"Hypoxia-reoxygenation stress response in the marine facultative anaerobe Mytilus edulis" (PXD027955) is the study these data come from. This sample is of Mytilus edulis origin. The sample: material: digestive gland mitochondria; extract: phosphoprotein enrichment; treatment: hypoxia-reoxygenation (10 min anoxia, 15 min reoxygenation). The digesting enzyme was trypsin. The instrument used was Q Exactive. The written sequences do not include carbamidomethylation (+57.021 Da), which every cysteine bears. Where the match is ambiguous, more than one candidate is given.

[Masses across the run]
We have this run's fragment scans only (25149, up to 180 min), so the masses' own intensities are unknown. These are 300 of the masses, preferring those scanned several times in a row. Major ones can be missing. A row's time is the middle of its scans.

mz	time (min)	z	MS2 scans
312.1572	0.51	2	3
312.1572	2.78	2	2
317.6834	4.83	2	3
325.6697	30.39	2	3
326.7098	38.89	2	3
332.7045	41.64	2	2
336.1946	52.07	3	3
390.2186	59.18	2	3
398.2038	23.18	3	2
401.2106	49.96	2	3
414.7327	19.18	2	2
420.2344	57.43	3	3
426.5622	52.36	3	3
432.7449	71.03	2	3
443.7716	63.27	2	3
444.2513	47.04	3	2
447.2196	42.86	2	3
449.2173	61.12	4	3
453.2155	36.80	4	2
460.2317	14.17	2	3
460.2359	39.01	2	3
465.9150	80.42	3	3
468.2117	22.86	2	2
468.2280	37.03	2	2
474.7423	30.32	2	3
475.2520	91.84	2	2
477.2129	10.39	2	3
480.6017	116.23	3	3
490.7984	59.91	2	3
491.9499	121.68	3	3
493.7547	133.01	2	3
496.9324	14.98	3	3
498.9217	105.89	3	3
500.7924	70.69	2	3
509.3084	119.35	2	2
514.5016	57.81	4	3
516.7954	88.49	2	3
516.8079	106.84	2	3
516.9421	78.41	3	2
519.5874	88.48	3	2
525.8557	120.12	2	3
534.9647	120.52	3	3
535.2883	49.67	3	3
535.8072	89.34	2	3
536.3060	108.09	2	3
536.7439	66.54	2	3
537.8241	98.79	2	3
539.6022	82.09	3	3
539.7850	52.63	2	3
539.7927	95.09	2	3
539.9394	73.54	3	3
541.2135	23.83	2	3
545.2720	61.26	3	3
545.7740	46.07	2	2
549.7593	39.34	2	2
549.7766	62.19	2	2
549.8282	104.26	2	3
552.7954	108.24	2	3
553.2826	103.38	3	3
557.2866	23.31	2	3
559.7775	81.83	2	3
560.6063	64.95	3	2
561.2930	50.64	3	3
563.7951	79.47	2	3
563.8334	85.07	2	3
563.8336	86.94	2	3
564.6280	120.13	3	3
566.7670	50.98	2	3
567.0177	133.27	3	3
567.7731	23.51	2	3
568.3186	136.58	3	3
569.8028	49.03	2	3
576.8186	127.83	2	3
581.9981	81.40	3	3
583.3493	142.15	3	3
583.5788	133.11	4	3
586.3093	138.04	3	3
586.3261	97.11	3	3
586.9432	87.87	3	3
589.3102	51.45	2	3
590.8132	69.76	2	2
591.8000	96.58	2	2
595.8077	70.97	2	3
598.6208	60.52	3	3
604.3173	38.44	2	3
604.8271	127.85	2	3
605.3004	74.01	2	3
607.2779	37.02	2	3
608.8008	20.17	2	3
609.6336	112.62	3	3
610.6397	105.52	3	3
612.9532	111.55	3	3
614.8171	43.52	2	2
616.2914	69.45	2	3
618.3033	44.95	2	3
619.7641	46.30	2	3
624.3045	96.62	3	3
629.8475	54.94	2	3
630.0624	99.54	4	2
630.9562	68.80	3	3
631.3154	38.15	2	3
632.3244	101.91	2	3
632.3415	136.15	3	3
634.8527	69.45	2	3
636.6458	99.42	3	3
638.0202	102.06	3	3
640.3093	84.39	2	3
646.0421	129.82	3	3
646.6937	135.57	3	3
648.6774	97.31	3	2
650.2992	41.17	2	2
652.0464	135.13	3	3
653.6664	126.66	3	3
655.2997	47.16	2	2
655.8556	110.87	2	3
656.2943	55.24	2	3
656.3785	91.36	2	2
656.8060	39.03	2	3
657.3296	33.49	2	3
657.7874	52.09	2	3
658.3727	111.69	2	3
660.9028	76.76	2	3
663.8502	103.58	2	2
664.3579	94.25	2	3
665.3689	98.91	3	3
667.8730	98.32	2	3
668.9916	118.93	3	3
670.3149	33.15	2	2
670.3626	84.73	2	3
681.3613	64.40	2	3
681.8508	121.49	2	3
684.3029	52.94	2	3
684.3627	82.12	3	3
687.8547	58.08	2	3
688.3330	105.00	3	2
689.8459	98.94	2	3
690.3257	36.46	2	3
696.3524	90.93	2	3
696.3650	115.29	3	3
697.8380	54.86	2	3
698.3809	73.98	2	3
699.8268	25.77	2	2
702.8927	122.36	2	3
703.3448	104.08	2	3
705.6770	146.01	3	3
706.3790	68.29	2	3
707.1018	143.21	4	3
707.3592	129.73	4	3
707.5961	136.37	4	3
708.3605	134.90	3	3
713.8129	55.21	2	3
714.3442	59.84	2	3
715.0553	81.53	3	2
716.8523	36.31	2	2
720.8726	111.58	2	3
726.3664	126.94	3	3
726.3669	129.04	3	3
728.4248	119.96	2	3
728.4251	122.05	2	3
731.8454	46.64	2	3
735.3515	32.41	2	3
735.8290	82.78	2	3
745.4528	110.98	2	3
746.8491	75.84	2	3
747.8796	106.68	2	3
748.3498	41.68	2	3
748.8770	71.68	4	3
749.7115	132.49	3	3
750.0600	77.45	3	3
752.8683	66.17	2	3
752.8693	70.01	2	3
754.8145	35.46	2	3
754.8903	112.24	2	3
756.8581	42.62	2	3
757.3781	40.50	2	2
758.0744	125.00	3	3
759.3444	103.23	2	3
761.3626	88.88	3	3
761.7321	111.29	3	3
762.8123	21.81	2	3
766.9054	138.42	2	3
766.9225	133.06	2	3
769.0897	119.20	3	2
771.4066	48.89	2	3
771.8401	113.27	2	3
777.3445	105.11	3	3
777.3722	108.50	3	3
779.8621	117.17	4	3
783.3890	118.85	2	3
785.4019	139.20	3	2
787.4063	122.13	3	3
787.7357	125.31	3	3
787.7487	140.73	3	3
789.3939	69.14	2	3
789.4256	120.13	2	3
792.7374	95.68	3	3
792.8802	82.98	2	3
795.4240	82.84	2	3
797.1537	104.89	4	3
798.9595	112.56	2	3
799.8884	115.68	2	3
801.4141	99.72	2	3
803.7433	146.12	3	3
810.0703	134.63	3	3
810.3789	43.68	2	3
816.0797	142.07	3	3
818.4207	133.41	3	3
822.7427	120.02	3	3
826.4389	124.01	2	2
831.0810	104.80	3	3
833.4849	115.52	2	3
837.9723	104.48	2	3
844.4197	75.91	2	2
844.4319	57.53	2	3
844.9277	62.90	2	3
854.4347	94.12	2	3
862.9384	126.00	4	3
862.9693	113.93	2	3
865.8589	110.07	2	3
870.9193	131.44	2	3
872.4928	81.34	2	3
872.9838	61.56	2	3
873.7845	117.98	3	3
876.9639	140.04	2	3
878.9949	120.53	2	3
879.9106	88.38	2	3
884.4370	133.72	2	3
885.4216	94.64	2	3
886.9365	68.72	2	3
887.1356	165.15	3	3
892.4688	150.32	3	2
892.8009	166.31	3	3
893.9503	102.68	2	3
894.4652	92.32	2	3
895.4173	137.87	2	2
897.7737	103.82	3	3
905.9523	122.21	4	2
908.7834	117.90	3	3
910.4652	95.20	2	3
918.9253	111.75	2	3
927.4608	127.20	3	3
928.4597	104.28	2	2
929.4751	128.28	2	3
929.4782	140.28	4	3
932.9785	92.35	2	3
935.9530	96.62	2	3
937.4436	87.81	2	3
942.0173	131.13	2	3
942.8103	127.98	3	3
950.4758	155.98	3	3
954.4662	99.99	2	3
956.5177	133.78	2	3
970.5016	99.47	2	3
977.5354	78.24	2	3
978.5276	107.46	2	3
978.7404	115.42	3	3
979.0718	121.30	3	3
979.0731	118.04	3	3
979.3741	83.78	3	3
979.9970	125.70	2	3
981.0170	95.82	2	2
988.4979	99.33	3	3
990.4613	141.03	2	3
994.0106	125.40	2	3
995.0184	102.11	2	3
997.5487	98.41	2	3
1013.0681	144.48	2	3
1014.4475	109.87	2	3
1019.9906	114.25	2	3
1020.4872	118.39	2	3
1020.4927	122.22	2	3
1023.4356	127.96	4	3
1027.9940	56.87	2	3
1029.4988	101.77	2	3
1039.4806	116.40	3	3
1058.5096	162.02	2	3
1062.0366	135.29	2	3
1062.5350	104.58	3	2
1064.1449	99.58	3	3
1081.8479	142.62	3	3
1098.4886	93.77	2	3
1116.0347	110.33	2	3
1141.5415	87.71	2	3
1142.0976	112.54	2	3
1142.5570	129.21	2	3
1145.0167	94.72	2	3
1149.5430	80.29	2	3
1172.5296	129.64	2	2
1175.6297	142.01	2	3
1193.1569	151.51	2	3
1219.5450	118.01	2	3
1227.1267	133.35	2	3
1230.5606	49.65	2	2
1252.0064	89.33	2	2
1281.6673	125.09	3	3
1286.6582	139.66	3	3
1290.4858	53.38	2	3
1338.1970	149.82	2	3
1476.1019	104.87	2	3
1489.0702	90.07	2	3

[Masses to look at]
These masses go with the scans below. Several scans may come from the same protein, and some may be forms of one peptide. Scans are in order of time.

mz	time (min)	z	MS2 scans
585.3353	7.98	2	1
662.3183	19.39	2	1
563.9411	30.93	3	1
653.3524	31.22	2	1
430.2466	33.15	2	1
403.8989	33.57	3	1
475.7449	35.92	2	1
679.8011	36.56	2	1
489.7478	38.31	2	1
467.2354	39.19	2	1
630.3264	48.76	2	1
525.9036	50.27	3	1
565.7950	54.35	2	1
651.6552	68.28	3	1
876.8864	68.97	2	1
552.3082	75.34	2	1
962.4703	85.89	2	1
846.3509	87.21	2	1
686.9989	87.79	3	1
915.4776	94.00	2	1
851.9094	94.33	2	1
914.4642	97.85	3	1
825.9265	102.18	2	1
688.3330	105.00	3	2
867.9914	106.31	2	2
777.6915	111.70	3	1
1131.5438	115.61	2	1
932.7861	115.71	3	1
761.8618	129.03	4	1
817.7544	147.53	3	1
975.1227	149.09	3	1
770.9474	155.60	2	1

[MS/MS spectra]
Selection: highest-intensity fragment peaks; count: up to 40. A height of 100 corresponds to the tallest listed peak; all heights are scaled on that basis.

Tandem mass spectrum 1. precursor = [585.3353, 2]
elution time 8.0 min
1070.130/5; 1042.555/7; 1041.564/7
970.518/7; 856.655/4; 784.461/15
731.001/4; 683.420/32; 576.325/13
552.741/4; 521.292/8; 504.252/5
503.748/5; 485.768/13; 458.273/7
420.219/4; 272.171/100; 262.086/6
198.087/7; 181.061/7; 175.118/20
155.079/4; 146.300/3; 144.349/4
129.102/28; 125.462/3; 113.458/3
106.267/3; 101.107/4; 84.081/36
Fragment assignments: 175.118 (y1); 458.273 (y4); 683.420 (y6); 784.461 (y7); 970.518 (y9); 485.768 (y9²⁺); 1041.564 (y10); 521.292 (y10²⁺); 101.107 (a1); 576.325 (parent-H2O²⁺); 84.081 (imm. K-NH3)
Assignment: KAGETPKPVSR (0.99)

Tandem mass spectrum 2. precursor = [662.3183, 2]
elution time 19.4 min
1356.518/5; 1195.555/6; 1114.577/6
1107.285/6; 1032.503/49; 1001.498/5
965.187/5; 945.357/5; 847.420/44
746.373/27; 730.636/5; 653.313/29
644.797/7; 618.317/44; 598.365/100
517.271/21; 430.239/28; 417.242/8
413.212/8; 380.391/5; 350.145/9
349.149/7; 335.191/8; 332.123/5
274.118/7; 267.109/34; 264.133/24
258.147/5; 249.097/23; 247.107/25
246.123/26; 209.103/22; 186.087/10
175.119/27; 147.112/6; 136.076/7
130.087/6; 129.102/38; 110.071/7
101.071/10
Fragment assignments: 175.119 (y1); 430.239 (y4); 517.271 (y5); 618.317 (y6); 746.373 (y7); 847.420 (y8); 1032.503 (y10); 1195.555 (y11); 349.149 (b3); 413.212 (y4-NH3); 274.118 (b2-H2O); 332.123 (b3-NH3); 101.071 (a1); 264.133 (a2); 653.313 (parent-H2O²⁺); 186.087 (int(GQ)); 136.076 (imm. Y)
Assignment: QYGQTQTSPASR (0.99)

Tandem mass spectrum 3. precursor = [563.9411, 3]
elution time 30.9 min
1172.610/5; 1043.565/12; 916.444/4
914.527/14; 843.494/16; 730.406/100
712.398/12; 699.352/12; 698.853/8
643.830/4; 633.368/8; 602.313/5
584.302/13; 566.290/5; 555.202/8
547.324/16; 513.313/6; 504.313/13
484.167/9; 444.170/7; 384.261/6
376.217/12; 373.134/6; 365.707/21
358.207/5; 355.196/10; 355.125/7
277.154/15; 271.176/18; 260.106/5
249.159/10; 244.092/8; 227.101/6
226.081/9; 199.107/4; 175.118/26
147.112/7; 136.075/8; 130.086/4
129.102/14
Fragment assignments: 147.112 (y1); 376.217 (y4); 504.313 (y5); 730.406 (y7); 365.707 (y7²⁺); 843.494 (y8); 914.527 (y9); 1043.565 (y10); 1172.610 (y11); 643.830 (y12²⁺); 129.102 (y1-H2O); 130.086 (y1-NH3); 358.207 (y4-H2O); 712.398 (y7-H2O); 698.853 (y13-H2O²⁺); 699.352 (y13-NH3²⁺); 199.107 (int(PE-CO)); 226.081 (int(NE-H2O)); 227.101 (int(PE)); 244.092 (int(NE)); 260.106 (int(MQ)); 355.125 (int(NEE-H2O)); 355.196 (int(PEK)); 373.134 (int(NEE)); 444.170 (int(NEEA)); 584.302 (int(PEKGTA))
Assignment: SGMQNEEALPEKGTAK (0.99)

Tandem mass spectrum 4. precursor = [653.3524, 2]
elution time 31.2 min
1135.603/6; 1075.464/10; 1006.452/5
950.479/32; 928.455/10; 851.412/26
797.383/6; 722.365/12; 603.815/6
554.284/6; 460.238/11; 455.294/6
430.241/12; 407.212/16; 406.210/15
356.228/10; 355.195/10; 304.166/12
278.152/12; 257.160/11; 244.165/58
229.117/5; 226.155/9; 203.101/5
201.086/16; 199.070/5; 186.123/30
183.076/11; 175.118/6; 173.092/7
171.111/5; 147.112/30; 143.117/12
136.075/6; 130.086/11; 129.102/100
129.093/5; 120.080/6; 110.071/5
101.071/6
Fragment assignments: 147.112 (y1); 244.165 (y2); 460.238 (y4); 722.365 (y6); 851.412 (y7); 950.479 (y8); 1135.603 (y10); 603.815 (y11²⁺); 171.111 (b2); 356.228 (b4); 455.294 (b5); 129.102 (y1-H2O); 130.086 (y1-NH3); 226.155 (y2-H2O); 355.195 (y3-H2O); 143.117 (a2); 186.123 (int(GK)); 229.117 (int(VE)); 257.160 (int(AGK)); 136.075 (imm. Y)
Assignment: VAGKVEYVSEPK (0.90)

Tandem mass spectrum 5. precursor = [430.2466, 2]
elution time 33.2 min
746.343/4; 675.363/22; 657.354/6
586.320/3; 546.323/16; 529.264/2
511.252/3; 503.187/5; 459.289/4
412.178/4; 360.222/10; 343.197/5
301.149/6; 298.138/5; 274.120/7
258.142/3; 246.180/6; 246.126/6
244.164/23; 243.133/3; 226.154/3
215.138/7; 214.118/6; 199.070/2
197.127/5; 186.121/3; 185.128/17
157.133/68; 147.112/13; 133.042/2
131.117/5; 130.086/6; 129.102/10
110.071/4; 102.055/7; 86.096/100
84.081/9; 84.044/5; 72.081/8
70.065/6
Fragment assignments: -
Assignment: none found

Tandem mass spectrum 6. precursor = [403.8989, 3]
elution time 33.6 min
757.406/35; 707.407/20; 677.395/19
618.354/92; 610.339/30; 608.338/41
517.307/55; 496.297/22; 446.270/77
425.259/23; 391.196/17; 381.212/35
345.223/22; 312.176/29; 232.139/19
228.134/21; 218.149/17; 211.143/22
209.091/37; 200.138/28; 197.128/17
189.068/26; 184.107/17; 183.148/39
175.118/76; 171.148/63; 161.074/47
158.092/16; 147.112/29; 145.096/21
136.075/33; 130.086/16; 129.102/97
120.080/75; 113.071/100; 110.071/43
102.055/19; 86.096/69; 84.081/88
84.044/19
Fragment assignments: 175.118 (y1); 312.176 (y2); 425.259 (y3); 496.297 (y4); 610.339 (y5); 757.406 (y6); 158.092 (y1-NH3); 113.071 (b2-H2O²⁺); 84.081 (imm. K-NH3); 86.096 (imm. L/I); 110.071 (imm. H); 120.080 (imm. F)
Assignment: NKPLFNALHR (0.99)

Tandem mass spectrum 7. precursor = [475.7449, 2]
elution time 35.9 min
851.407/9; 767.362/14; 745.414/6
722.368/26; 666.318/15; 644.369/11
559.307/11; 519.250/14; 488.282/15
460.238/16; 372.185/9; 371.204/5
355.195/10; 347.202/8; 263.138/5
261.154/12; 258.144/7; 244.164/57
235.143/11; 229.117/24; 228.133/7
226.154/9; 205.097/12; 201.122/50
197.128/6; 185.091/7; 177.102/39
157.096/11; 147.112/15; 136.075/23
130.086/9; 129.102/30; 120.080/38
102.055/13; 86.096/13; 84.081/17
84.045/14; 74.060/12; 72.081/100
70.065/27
Relative to scan 4, the neutral mass is about 355.22 Da lighter. Shared peaks include that scan's y1, y2, y4, y6 and y7.
Fragment assignments: 147.112 (y1); 244.164 (y2); 460.238 (y4); 559.307 (y5); 722.368 (y6); 851.407 (y7); 229.117 (b2); 129.102 (y1-H2O); 130.086 (y1-NH3); 226.154 (y2-H2O); 355.195 (y3-H2O); 201.122 (a2); 235.143 (int(YV-CO)); 263.138 (int(YV)); 70.065 (imm. P); 72.081 (imm. V); 84.045 (imm. E-H2O); 84.081 (imm. K-NH3); 102.055 (imm. E); 136.075 (imm. Y)
Assignment: VEYVSEPK (0.99)
Probably co-isolated: SPTFGDATR, charge 2, m/z 476.23; its peaks: 185.091 (b2); 347.202 (y3); 519.250 (y5); 666.318 (y6); 767.362 (y7)

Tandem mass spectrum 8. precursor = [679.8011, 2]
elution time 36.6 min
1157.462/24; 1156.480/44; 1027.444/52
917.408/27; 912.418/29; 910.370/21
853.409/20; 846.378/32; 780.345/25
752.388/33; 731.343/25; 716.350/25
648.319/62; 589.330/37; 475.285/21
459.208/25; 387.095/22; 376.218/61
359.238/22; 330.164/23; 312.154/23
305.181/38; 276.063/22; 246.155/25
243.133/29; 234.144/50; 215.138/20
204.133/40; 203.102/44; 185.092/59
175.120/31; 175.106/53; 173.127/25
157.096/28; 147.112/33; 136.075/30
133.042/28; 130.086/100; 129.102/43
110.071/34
Fragment assignments: 147.112 (y1); 234.144 (y2); 305.181 (y3); 376.218 (y4); 475.285 (y5); 589.330 (y6); 752.388 (y7); 912.418 (y8); 1027.444 (y9); 1156.480 (y10); 203.102 (b2); 129.102 (y1-H2O); 130.086 (y1-NH3); 185.092 (b2-H2O); 175.106 (a2); 276.063 (int(DC)); 133.042 (imm. C(cam)); 136.075 (imm. Y)
Assignment: TTEDCYNVAASK (0.99)

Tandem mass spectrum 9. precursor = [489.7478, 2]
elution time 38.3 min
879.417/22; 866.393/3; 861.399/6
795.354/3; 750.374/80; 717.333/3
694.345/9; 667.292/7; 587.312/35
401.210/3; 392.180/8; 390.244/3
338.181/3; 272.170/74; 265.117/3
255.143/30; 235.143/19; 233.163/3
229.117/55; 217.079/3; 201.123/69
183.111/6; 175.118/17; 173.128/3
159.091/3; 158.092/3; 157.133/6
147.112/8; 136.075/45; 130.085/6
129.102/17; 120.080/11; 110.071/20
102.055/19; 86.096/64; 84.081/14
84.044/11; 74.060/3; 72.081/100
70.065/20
Fragment assignments: 175.118 (y1); 272.170 (y2); 401.210 (y3); 587.312 (y5); 750.374 (y6); 879.417 (y7); 229.117 (b2); 392.180 (b3); 158.092 (y1-NH3); 255.143 (y2-NH3); 861.399 (y7-H2O); 201.123 (a2); 217.079 (int(SE)); 70.065 (imm. P); 72.081 (imm. V); 84.044 (imm. E-H2O); 102.055 (imm. E); 136.075 (imm. Y)
Assignment: VEYVSEPR (0.99)

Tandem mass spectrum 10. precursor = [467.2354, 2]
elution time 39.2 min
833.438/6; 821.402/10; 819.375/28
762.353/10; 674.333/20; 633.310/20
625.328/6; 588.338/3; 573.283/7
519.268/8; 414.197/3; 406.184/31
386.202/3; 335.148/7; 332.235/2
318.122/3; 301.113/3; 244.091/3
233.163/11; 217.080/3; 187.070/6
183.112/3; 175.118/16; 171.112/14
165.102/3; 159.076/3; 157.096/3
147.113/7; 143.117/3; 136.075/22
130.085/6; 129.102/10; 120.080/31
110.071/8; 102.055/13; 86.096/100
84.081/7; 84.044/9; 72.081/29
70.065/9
Fragment assignments: 175.118 (y1); 335.148 (y2); 406.184 (y3); 519.268 (y4); 633.310 (y5); 762.353 (y6); 819.375 (y7); 171.112 (b2); 414.197 (b4); 318.122 (y2-NH3); 143.117 (a2); 386.202 (a4); 159.076 (int(GE-CO)); 187.070 (int(GE)); 244.091 (int(EN)); 301.113 (int(GEN)); 84.044 (imm. E-H2O); 86.096 (imm. L/I); 102.055 (imm. E)
Assignment: LGENIACR at M+1 (0.90); GIGGEIACR at M+1 (0.05)
More than one peptide fits the precursor and some of the fragments.

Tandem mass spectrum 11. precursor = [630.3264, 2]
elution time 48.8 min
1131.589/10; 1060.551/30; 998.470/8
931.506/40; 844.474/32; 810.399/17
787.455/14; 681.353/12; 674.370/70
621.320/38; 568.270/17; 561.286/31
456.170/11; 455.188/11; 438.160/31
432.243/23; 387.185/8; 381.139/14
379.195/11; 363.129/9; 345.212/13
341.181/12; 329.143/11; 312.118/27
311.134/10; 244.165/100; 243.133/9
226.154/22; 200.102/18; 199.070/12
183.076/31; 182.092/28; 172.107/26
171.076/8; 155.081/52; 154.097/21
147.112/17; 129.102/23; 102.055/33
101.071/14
Fragment assignments: 147.112 (y1); 244.165 (y2); 345.212 (y3); 432.243 (y4); 561.286 (y5); 674.370 (y6); 787.455 (y7); 844.474 (y8); 931.506 (y9); 1060.551 (y10); 1131.589 (y11); 200.102 (b2); 329.143 (b3); 129.102 (y1-H2O); 226.154 (y2-H2O); 182.092 (b2-H2O); 183.076 (b2-NH3); 311.134 (b3-H2O); 312.118 (b3-NH3); 455.188 (b5-H2O); 456.170 (b5-NH3); 568.270 (b6-H2O); 681.353 (b7-H2O); 810.399 (b8-H2O); 998.470 (b10-H2O); 101.071 (a1); 172.107 (a2); 621.320 (parent-H2O²⁺); 243.133 (int(LE)); 387.185 (int(ESGI)); 102.055 (imm. E)
Assignment: QAESGILESTPK (0.99)

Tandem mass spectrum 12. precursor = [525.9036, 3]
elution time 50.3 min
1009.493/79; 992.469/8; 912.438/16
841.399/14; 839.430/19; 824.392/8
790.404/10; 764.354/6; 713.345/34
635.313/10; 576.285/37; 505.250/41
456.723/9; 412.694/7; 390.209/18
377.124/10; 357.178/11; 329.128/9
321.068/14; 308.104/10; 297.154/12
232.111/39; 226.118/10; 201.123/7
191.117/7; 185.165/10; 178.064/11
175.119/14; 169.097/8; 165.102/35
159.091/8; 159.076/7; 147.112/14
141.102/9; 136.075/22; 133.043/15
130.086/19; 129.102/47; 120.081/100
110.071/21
Fragment assignments: 175.119 (y1); 390.209 (y3); 576.285 (y4); 713.345 (y5); 357.178 (y5²⁺); 841.399 (y6); 912.438 (y7); 456.723 (y7²⁺); 1009.493 (y8); 505.250 (y8²⁺); 308.104 (b2); 412.694 (y6-NH3²⁺); 992.469 (y8-NH3); 141.102 (int(PA-CO)); 169.097 (int(PA)); 297.154 (int(PAQ)); 321.068 (int(CC)); 110.071 (imm. H); 120.081 (imm. F); 133.043 (imm. C(cam)); 159.091 (imm. W)
Assignment: FCCVPAQHWSQR (0.99)

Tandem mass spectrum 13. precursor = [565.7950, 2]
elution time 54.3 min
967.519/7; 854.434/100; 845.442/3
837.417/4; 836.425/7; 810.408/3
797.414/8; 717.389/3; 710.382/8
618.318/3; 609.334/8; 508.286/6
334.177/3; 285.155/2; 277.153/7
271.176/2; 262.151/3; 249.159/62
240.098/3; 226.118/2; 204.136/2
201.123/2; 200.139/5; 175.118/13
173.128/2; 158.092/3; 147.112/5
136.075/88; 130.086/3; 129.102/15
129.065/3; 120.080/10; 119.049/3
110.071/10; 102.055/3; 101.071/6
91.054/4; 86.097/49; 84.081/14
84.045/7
Fragment assignments: 175.118 (y1); 508.286 (y4); 609.334 (y5); 710.382 (y6); 797.414 (y7); 854.434 (y8); 967.519 (y9); 277.153 (b2); 334.177 (b3); 158.092 (y1-NH3); 271.176 (y2-NH3); 836.425 (y8-H2O); 249.159 (a2); 86.097 (imm. L/I); 136.075 (imm. Y)
Assignment: YIGSTTGYIR (0.99)

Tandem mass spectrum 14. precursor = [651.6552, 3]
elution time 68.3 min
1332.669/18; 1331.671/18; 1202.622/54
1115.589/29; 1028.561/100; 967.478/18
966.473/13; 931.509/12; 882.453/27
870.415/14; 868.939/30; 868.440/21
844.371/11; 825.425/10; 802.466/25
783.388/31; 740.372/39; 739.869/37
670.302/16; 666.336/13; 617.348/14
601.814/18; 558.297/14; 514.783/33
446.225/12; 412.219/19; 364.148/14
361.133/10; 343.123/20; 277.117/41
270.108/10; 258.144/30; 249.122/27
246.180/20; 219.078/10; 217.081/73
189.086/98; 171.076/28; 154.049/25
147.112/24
Fragment assignments: 147.112 (y1); 246.180 (y2); 617.348 (y5); 802.466 (y7); 931.509 (y8); 1028.561 (y9); 514.783 (y9²⁺); 1115.589 (y10); 558.297 (y10²⁺); 1202.622 (y11); 601.814 (y11²⁺); 1331.671 (y12); 666.336 (y12²⁺); 739.869 (y13²⁺); 868.440 (y16²⁺); 217.081 (b2); 361.133 (b4); 343.123 (b4-H2O); 189.086 (a2); 249.122 (int(FE-CO)); 258.144 (int(KE)); 277.117 (int(FE)); 364.148 (int(FES)); 412.219 (int(PEGK)); 670.302 (int(PEGKEE)); 740.372 (y13²⁺ iso1); 868.939 (y16²⁺ iso1); 1332.669 (y12 iso1)
Assignment: SESGIFESSPEGKEEIVK at M+1 (0.99)

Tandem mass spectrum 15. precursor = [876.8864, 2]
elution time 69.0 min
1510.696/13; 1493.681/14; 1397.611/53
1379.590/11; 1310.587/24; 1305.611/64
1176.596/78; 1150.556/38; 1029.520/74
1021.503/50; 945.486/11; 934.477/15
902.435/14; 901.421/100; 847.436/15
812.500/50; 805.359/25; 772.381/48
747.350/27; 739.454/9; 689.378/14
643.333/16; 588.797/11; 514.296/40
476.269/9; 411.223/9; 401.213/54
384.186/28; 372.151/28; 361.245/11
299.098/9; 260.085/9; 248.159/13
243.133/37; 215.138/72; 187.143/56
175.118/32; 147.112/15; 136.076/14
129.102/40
Fragment assignments: 175.118 (y1); 401.213 (y3); 514.296 (y4); 643.333 (y5); 772.381 (y6); 901.421 (y7); 1029.520 (y8); 1176.596 (y9); 588.797 (y9²⁺); 1305.611 (y10); 1493.681 (y12); 747.350 (y12²⁺); 260.085 (b3); 384.186 (y3-NH3); 299.098 (b4-H2O)
Assignment: GSDGMEFKEEELPER (0.99)
Probably co-isolated: EIISCESSSAGGVDTLK, charge 2, m/z 876.92; its peaks: 147.112 (y1); 243.133 (b2); 361.245 (y3); 476.269 (y4); 689.378 (y7); 934.477 (y10); 1150.556 (y12); 1310.587 (y13); 1397.611 (y14); 1510.696 (y15)

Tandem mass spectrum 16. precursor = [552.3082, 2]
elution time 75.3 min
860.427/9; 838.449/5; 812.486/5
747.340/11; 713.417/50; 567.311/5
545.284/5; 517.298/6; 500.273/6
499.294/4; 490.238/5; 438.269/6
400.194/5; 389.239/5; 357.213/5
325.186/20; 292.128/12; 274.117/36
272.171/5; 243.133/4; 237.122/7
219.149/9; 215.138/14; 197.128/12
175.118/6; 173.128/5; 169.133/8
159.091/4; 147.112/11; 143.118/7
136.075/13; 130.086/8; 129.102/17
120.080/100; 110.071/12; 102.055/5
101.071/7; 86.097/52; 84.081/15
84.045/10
Fragment assignments: 147.112 (y1); 389.239 (y3); 517.298 (y4); 713.417 (y6); 357.213 (y6²⁺); 812.486 (y7); 292.128 (b3); 129.102 (y1-H2O); 130.086 (y1-NH3); 500.273 (y4-NH3); 274.117 (b3-H2O); 169.133 (int(VP-CO)); 197.128 (int(VP)); 215.138 (int(LE-CO)); 243.133 (int(LE)); 325.186 (int(PVQ)); 438.269 (int(PVQL)); 567.311 (int(PVQLE)); 84.045 (imm. E-H2O); 84.081 (imm. K-NH3); 86.097 (imm. L/I); 101.071 (imm. Q); 102.055 (imm. E); 120.080 (imm. F)
Assignment: GSFVPVQLEK (0.99)

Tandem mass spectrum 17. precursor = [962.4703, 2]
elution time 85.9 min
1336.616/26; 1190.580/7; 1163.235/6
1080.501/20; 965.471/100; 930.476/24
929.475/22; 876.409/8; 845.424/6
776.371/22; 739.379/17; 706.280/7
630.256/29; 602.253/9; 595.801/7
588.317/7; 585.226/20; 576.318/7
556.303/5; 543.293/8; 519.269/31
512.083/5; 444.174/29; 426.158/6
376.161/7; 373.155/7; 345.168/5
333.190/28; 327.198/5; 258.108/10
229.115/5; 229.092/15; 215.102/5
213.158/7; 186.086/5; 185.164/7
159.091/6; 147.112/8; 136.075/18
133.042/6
Fragment assignments: 147.112 (y1); 576.318 (y5); 739.379 (y6); 965.471 (y8); 1080.501 (y9); 1336.616 (y12); 213.158 (b2); 327.198 (b3); 588.317 (b5); 185.164 (a2); 376.161 (int(NNF)); 706.280 (int(PEYGQM)); 136.075 (imm. Y)
Assignment: VINNFGQADPEYGQMIK (0.99)

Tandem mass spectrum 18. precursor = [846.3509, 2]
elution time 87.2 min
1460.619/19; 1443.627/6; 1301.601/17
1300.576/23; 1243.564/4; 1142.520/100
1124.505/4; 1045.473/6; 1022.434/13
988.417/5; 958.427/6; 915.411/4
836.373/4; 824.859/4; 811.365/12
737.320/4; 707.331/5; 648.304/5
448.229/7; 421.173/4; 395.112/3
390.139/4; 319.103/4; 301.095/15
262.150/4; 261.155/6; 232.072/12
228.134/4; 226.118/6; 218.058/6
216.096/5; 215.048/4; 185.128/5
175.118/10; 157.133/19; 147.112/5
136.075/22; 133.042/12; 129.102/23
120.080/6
Fragment assignments: 175.118 (y1); 262.150 (y2); 448.229 (y3); 648.304 (y5); 811.365 (y6); 958.427 (y7); 1045.473 (y8); 1142.520 (y9); 1243.564 (y10); 1300.576 (y11); 1460.619 (y12); 232.072 (b2); 1124.505 (y9-H2O); 218.058 (int(CG)); 301.095 (int(CGT-H2O)); 319.103 (int(CGT)); 120.080 (imm. F); 133.042 (imm. C(cam)); 136.075 (imm. Y)
Assignment: ACCGTPSFYAEWSR (0.99)

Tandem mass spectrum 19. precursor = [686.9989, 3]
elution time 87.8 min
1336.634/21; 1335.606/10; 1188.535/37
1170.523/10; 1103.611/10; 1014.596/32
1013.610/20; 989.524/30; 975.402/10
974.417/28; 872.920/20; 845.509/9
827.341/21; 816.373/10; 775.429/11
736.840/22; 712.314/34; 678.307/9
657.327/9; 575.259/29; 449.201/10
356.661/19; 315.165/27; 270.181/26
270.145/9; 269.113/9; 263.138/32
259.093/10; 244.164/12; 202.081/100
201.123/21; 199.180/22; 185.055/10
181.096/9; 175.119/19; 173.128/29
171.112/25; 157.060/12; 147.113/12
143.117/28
Fragment assignments: 147.113 (y1); 244.164 (y2); 575.259 (y5); 712.314 (y6); 356.661 (y6²⁺); 827.341 (y7); 974.417 (y8); 1188.535 (y10); 1335.606 (y11); 736.840 (y12²⁺); 202.081 (b2); 315.165 (b3); 1170.523 (y10-H2O); 185.055 (b2-NH3); 143.117 (int(LG-CO)); 171.112 (int(LG))
Assignment: SNILGTHFTLFDHGCNPK at M+1 (0.99)

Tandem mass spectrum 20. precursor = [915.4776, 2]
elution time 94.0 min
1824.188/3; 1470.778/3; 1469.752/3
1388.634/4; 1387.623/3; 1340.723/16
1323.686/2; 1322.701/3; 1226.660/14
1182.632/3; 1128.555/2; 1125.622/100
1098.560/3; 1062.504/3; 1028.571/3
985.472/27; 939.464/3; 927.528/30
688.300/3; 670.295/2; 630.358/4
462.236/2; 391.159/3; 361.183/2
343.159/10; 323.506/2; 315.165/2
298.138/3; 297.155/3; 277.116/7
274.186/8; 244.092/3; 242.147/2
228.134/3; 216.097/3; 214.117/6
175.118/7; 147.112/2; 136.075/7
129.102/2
Fragment assignments: 175.118 (y1); 274.186 (y2); 630.358 (y5); 927.528 (y8); 1028.571 (y9); 1125.622 (y10); 1226.660 (y11); 1340.723 (y12); 1469.752 (y13); 214.117 (b3); 361.183 (b4); 1322.701 (y12-H2O); 1323.686 (y12-NH3); 688.300 (b7-NH3); 216.097 (int(NT)); 228.134 (int(QV)); 242.147 (int(LQ)); 244.092 (int(EN)); 277.116 (int(FE)); 391.159 (int(FEN))
Assignment: GGVFENTPTPSLQVEVR (0.99)

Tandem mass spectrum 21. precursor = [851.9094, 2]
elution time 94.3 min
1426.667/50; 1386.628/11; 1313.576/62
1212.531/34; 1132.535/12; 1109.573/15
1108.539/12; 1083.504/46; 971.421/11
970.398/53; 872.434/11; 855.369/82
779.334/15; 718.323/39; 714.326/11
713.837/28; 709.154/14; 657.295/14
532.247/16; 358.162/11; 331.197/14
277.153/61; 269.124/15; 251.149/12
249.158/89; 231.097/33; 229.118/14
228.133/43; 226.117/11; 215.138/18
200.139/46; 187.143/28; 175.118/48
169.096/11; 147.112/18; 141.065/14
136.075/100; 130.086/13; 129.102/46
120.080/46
Fragment assignments: 175.118 (y1); 532.247 (y4); 718.323 (y5); 855.369 (y6); 970.398 (y7); 1083.504 (y8); 1212.531 (y9); 1313.576 (y10); 657.295 (y10²⁺); 1426.667 (y11); 713.837 (y11²⁺); 277.153 (b2); 249.158 (a2); 187.143 (int(LT-CO)); 215.138 (int(LT)); 229.118 (int(ID)); 231.097 (int(TE)); 358.162 (int(EID)); 136.075 (imm. Y)
Assignment: YLLTEIDHWNNER (0.99)

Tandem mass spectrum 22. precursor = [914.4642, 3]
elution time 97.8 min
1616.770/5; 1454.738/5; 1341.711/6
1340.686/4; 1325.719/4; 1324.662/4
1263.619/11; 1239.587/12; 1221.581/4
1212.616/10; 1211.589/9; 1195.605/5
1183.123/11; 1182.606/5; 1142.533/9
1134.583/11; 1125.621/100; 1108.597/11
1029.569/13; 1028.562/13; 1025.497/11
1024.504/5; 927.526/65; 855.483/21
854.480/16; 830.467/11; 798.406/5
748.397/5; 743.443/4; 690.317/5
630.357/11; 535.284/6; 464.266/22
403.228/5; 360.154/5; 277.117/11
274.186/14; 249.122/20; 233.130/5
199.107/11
Relative to scan 20, this peptide measures about 911.43 Da heavier. Shared peaks include that scan's y2, y5, y8, y9 and y10.
Fragment assignments: 274.186 (y2); 403.228 (y3); 630.357 (y5); 743.443 (y6); 830.467 (y7); 927.526 (y8); 464.266 (y8²⁺); 1028.562 (y9); 1125.621 (y10); 1182.606 (y22²⁺); 277.117 (b2); 1616.770 (b15); 1108.597 (y10-NH3); 360.154 (b3-H2O); 249.122 (a2); 199.107 (int(TP)); 535.284 (int(PPPDK)); 1029.569 (y9 iso1)
Assignment: EFTPPPDKGGVFENTPTPSLQVEVR (0.90)

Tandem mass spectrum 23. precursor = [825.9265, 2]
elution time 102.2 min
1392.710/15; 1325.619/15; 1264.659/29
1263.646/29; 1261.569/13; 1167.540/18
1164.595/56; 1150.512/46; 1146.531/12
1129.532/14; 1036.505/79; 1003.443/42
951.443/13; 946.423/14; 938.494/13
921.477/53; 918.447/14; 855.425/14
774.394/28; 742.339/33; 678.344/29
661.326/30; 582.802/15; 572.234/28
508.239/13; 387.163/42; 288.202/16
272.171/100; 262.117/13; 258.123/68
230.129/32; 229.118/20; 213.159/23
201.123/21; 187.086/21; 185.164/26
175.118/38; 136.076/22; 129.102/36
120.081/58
Fragment assignments: 175.118 (y1); 661.326 (y5); 921.477 (y7); 1036.505 (y8); 1164.595 (y9); 582.802 (y9²⁺); 1392.710 (y11); 258.123 (b2); 387.163 (b3); 230.129 (a2); 201.123 (int(EV-CO)); 229.118 (int(EV)); 120.081 (imm. F)
Assignment: AWEVKDFLTQQER at M+1 (0.85)

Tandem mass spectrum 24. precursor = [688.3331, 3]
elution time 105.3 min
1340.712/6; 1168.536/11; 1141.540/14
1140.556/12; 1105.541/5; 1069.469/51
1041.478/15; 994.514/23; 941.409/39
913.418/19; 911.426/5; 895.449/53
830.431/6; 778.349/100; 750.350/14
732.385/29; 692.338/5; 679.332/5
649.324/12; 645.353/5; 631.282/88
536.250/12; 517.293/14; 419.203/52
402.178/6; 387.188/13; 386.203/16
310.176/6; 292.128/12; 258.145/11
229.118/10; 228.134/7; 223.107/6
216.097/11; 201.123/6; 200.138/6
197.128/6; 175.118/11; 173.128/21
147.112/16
Fragment assignments: 147.112 (y1); 517.293 (y4); 645.353 (y5); 732.385 (y6); 895.449 (y7); 994.514 (y8); 419.203 (b3); 631.282 (b5); 778.349 (b6); 941.409 (b7); 1069.469 (b8); 1168.536 (b9); 258.145 (y2-H2O); 386.203 (y3-H2O); 387.188 (y3-NH3); 1105.541 (y9-NH3); 402.178 (b3-NH3); 750.350 (a6); 913.418 (a7); 1041.478 (a8); 200.138 (int(QV-CO)); 216.097 (int(SQ)); 228.134 (int(QV)); 292.128 (int(YQ))
Assignment: RFDPDFYQVYSQIQEK (0.99)

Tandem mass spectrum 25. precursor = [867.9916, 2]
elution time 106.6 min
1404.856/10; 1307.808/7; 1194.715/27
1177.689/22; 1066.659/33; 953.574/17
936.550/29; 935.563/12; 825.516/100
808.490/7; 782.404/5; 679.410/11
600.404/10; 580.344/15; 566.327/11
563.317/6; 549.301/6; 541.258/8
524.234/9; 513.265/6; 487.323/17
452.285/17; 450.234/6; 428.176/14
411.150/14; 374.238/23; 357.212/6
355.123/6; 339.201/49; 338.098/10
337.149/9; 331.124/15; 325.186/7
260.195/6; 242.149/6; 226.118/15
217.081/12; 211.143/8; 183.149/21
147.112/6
Fragment assignments: 147.112 (y1); 260.195 (y2); 374.238 (y3); 487.323 (y4); 600.404 (y5); 825.516 (y7); 953.574 (y8); 1066.659 (y9); 1194.715 (y10); 1307.808 (y11); 1404.856 (y12); 217.081 (b2); 331.124 (b3); 428.176 (b4); 541.258 (b5); 782.404 (b7); 357.212 (y3-NH3); 808.490 (y7-NH3); 936.550 (y8-NH3); 1177.689 (y10-NH3); 411.150 (b4-NH3); 524.234 (b5-NH3); 513.265 (a5); 183.149 (int(PI-CO)); 211.143 (int(PI)); 226.118 (int(QP)); 242.149 (int(IQ)); 325.186 (int(NPI)); 339.201 (int(PIQ)); 452.285 (int(PIQL)); 566.327 (int(PQLIN)); 580.344 (int(PIQLQ)); 679.410 (int(PQLINL))
Assignment: TDNPIQLQPQLINLK (0.99)

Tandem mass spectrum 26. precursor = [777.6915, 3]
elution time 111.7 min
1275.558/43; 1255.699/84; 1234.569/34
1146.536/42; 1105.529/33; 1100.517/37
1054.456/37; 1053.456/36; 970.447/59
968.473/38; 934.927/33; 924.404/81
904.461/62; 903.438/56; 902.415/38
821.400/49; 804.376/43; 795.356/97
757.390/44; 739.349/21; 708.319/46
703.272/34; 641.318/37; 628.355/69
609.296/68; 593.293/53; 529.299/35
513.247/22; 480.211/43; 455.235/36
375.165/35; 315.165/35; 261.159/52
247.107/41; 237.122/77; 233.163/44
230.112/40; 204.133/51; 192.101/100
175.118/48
Fragment assignments: 204.133 (y2); 480.211 (y4); 593.293 (y5); 708.319 (y6); 821.400 (y7); 968.473 (y8); 1105.529 (y9); 1234.569 (y10); 315.165 (y3-H2O); 529.299 (y5-CH4SO); 804.376 (y7-NH3); 247.107 (b2-H2O); 375.165 (b3-H2O); 237.122 (a2)
Assignment: YTQAYNNELEHFLDIM(+15.99)EGK (0.90)

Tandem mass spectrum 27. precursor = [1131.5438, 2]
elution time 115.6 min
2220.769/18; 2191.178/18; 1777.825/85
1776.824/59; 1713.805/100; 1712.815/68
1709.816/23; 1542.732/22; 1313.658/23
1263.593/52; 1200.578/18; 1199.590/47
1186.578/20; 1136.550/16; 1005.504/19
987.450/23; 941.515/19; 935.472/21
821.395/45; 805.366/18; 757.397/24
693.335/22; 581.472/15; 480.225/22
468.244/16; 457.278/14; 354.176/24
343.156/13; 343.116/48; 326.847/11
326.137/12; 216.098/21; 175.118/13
Fragment assignments: 175.118 (y1); 480.225 (y4); 693.335 (y6); 821.395 (y7); 1005.504 (y9); 1263.593 (y11); 1776.824 (y16); 757.397 (y7-CH4SO); 941.515 (y9-CH4SO); 1712.815 (y16-CH4SO); 354.176 (b4-H2O); 468.244 (b5-NH3); 1713.805 (y16-CH4SO iso1); 1777.825 (y16 iso1)
Assignment: GVTNIGNNDIEEALQNVSM(+15.99)AR at M+1 (0.85)

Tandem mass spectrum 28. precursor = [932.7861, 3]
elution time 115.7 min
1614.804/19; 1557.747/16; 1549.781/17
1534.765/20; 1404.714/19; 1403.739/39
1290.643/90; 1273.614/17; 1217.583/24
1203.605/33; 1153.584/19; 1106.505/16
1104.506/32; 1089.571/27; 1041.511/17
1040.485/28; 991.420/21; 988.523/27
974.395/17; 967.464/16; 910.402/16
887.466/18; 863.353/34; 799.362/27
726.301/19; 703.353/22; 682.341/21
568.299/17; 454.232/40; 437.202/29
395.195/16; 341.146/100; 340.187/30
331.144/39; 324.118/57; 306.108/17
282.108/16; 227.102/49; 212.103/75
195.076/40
Fragment assignments: 395.195 (y3); 726.301 (y6); 863.353 (y7); 991.420 (y8); 1104.506 (y9); 1217.583 (y10); 212.103 (b2); 341.146 (b3); 454.232 (b4); 682.341 (b6); 799.362 (y7-CH4SO); 974.395 (y8-NH3); 1153.584 (y10-CH4SO); 1549.781 (y14-CH4SO); 1106.505 (y20-NH3²⁺); 195.076 (b2-NH3); 324.118 (b3-NH3); 437.202 (b4-NH3); 227.102 (int(PE)); 340.187 (int(PEI)); 568.299 (int(PEILD))
Assignment: NPEILDVQDGTGPELLLQHTDDTM(+15.99)K at M+1 (0.90)

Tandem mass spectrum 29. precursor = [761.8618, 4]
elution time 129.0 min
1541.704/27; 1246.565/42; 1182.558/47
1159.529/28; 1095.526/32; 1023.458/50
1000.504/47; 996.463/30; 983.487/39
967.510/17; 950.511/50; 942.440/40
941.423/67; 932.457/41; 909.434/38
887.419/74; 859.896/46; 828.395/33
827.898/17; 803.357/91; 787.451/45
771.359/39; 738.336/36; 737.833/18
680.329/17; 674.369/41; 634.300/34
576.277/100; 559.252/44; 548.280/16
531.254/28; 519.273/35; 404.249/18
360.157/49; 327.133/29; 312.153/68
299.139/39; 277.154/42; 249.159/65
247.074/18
Fragment assignments: 404.249 (y3); 519.273 (y4); 634.300 (y5); 909.434 (y7); 996.463 (y8); 1159.529 (y9); 1246.565 (y10); 680.329 (y11²⁺); 737.833 (y12²⁺); 803.357 (y13²⁺); 859.896 (y14²⁺); 941.423 (y15²⁺); 576.277 (b5); 887.419 (b8); 1000.504 (b9); 1095.526 (y9-CH4SO); 1182.558 (y10-CH4SO); 1541.704 (y13-CH4SO); 771.359 (y13-CH4SO²⁺); 827.898 (y14-CH4SO²⁺); 559.252 (b5-NH3); 983.487 (b9-NH3); 548.280 (a5); 247.074 (int(MD)); 249.159 (int(LY-CO)); 277.154 (int(LY)); 299.139 (int(YY-CO)); 312.153 (int(PVD)); 327.133 (int(YY)); 360.157 (int(LMD)); 828.395 (y14-CH4SO²⁺ iso1)
Assignment: LANNYPVDLYYLMDLSYSM(+15.99)KDDKEK (0.99)

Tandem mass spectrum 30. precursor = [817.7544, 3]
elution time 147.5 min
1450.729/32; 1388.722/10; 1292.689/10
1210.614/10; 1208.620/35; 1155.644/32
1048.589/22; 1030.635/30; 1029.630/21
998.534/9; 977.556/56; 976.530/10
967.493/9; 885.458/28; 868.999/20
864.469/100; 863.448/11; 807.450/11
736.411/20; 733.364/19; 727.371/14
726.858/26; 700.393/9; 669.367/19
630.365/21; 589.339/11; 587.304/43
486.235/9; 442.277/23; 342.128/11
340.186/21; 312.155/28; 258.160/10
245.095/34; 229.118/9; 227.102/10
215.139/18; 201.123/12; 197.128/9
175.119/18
Fragment assignments: 175.119 (y1); 442.277 (y4); 589.339 (y5); 736.411 (y6); 807.450 (y7); 864.469 (y8); 977.556 (y9); 1048.589 (y10); 1208.620 (y11); 726.858 (y13²⁺); 486.235 (b4); 727.371 (b6); 998.534 (b9); 258.160 (a2); 201.123 (int(VE-CO)); 229.118 (int(VE)); 245.095 (int(PM(+15.99)))
Assignment: WVEAIQTGLPM(+15.99)CALGAFFGPLR at M+1 (0.98)

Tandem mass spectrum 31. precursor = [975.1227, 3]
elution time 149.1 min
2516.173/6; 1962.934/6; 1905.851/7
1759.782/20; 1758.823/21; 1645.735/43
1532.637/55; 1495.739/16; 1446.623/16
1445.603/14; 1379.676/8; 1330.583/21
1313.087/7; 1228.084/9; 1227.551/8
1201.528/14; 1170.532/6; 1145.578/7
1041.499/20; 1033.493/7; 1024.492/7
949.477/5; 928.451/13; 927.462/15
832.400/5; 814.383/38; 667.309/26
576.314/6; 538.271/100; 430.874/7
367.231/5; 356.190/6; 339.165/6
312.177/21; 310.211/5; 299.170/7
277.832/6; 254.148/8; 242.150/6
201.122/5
Fragment assignments: -
Assignment: none found

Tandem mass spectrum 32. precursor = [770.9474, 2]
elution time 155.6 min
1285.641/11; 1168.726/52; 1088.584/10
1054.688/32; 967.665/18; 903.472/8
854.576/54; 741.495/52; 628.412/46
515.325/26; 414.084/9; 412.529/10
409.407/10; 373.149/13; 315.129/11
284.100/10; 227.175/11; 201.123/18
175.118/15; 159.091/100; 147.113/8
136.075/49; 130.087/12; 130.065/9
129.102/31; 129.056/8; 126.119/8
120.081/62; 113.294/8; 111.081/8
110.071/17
Fragment assignments: 175.118 (y1); 515.325 (y4); 628.412 (y5); 741.495 (y6); 854.576 (y7); 967.665 (y8); 1054.688 (y9); 1168.726 (y10); 373.149 (b3); 201.123 (int(SL)); 227.175 (int(LL)); 159.091 (imm. W)
Assignment: DAWNSLLLLLLNR (0.99)

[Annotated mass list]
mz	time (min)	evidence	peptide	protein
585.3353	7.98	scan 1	KAGETPKPVSR	LIM zinc-binding domain-containing protein (A0A8S3VFX6)
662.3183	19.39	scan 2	QYGQTQTSPASR	LIM zinc-binding domain-containing protein (A0A8S3VFX6)
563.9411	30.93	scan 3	SGMQNEEALPEKGTAK	LIM zinc-binding domain-containing protein (A0A8S3VFX6)
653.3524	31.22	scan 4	VAGKVEYVSEPK	LIM zinc-binding domain-containing protein (A0A8S3VFX6)
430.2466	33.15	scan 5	not assigned	-
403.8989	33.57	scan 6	NKPLFNALHR	IolG (A0A8S3V0P9)
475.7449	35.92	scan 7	VEYVSEPK	LIM zinc-binding domain-containing protein (A0A8S3VFX6)
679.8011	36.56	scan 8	TTEDCYNVAASK	IolG (A0A8S3V0P9)
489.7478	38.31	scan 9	VEYVSEPR	LIM zinc-binding domain-containing protein (A0A8S3VFX6)
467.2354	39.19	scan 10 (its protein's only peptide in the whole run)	LGENIACR at M+1	Golgi-associated plant pathogenesis-related protein 1 (A0A8S3U2W1) (rests on one peptide)
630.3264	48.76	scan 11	QAESGILESTPK	LIM zinc-binding domain-containing protein (A0A8S3VFX6)
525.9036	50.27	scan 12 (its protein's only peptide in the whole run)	FCCVPAQHWSQR	NAPEPLD (A0A8S3U3L8) (rests on one peptide)
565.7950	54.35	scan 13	YIGSTTGYIR	ASZ1 (A0A8S3VJH8)
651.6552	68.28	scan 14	SESGIFESSPEGKEEIVK at M+1	LIM zinc-binding domain-containing protein (A0A8S3VFX6)
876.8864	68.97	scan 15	GSDGMEFKEEELPER	LIM zinc-binding domain-containing protein (A0A8S3VFX6)
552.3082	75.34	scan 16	GSFVPVQLEK	LIM zinc-binding domain-containing protein (A0A8S3VFX6)
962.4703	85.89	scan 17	VINNFGQADPEYGQMIK	Catalase (A0A8S3TQL2)
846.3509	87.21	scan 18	ACCGTPSFYAEWSR	DAGL (A0A8S3Q2L2)
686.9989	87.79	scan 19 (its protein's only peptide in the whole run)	SNILGTHFTLFDHGCNPK at M+1	Tubby-like protein (A0A8S3U7M8) (rests on one peptide)
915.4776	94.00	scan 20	GGVFENTPTPSLQVEVR	LIM zinc-binding domain-containing protein (A0A8S3VFX6)
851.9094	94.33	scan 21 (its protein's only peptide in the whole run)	YLLTEIDHWNNER	a variant or close relative of HSac2 domain-containing protein (A0A8S3V2Y4) (rests on one peptide)
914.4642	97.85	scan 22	EFTPPPDKGGVFENTPTPSLQVEVR	LIM zinc-binding domain-containing protein (A0A8S3VFX6)
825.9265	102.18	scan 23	AWEVKDFLTQQER at M+1	LRP chaperone MESD,LDLR chaperone boca (A0A8S3SQF4)
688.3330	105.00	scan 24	RFDPDFYQVYSQIQEK	IolG (A0A8S3V0P9)
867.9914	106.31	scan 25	TDNPIQLQPQLINLK	Integrin beta (A0A8S3SKP9)
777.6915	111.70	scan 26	YTQAYNNELEHFLDIM(+15.99)EGK	IolG (A0A8S3V0P9)
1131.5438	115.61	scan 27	GVTNIGNNDIEEALQNVSM(+15.99)AR at M+1	DAGL (A0A8S3Q2L2)
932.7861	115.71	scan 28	NPEILDVQDGTGPELLLQHTDDTM(+15.99)K at M+1	ASZ1 (A0A8S3VJH8)
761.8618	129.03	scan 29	LANNYPVDLYYLMDLSYSM(+15.99)KDDKEK	Integrin beta (A0A8S3SKP9)
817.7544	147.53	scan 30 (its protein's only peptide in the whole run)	WVEAIQTGLPM(+15.99)CALGAFFGPLR at M+1	Ubiquinone biosynthesis protein COQ4 homolog, mitochondrial (A0A8S3R9T7) (rests on one peptide)
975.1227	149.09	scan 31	not assigned	-
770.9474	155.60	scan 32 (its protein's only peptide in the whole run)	DAWNSLLLLLLNR	ARFGEF (A0A8S3SCJ6) (rests on one peptide)

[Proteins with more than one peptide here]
- Scans 1, 2, 3, 4, 7, 9, 11, 14, 15, 16, 20 and 22: 12 peptides of LIM zinc-binding domain-containing protein (MEDL_68102, A0A8S3VFX6). These scans cover residues 133-144, 254-269, 302-309, 319-336, 409-423, 435-446, 450-486, 618-628 and 656-665 of its 750 residues.
- Scans 6, 8, 24 and 26: 4 peptides of IolG (MEDL_61643, A0A8S3V0P9). These scans cover residues 85-122 and 224-242 of its 406 residues.
- Scans 13 and 28: 2 peptides of ASZ1 (MEDL_65302, A0A8S3VJH8). These scans cover residues 418-427 and 433-457 of its 535 residues.
- Scans 18 and 27: 2 peptides of DAGL (MEDL_4454, A0A8S3Q2L2). These scans cover residues 124-144 and 171-184 of its 233 residues.
- Scans 25 and 29: 2 peptides of Integrin beta (MEDL_31186, A0A8S3SKP9). These scans cover residues 129-143 and 158-182 of its 232 residues.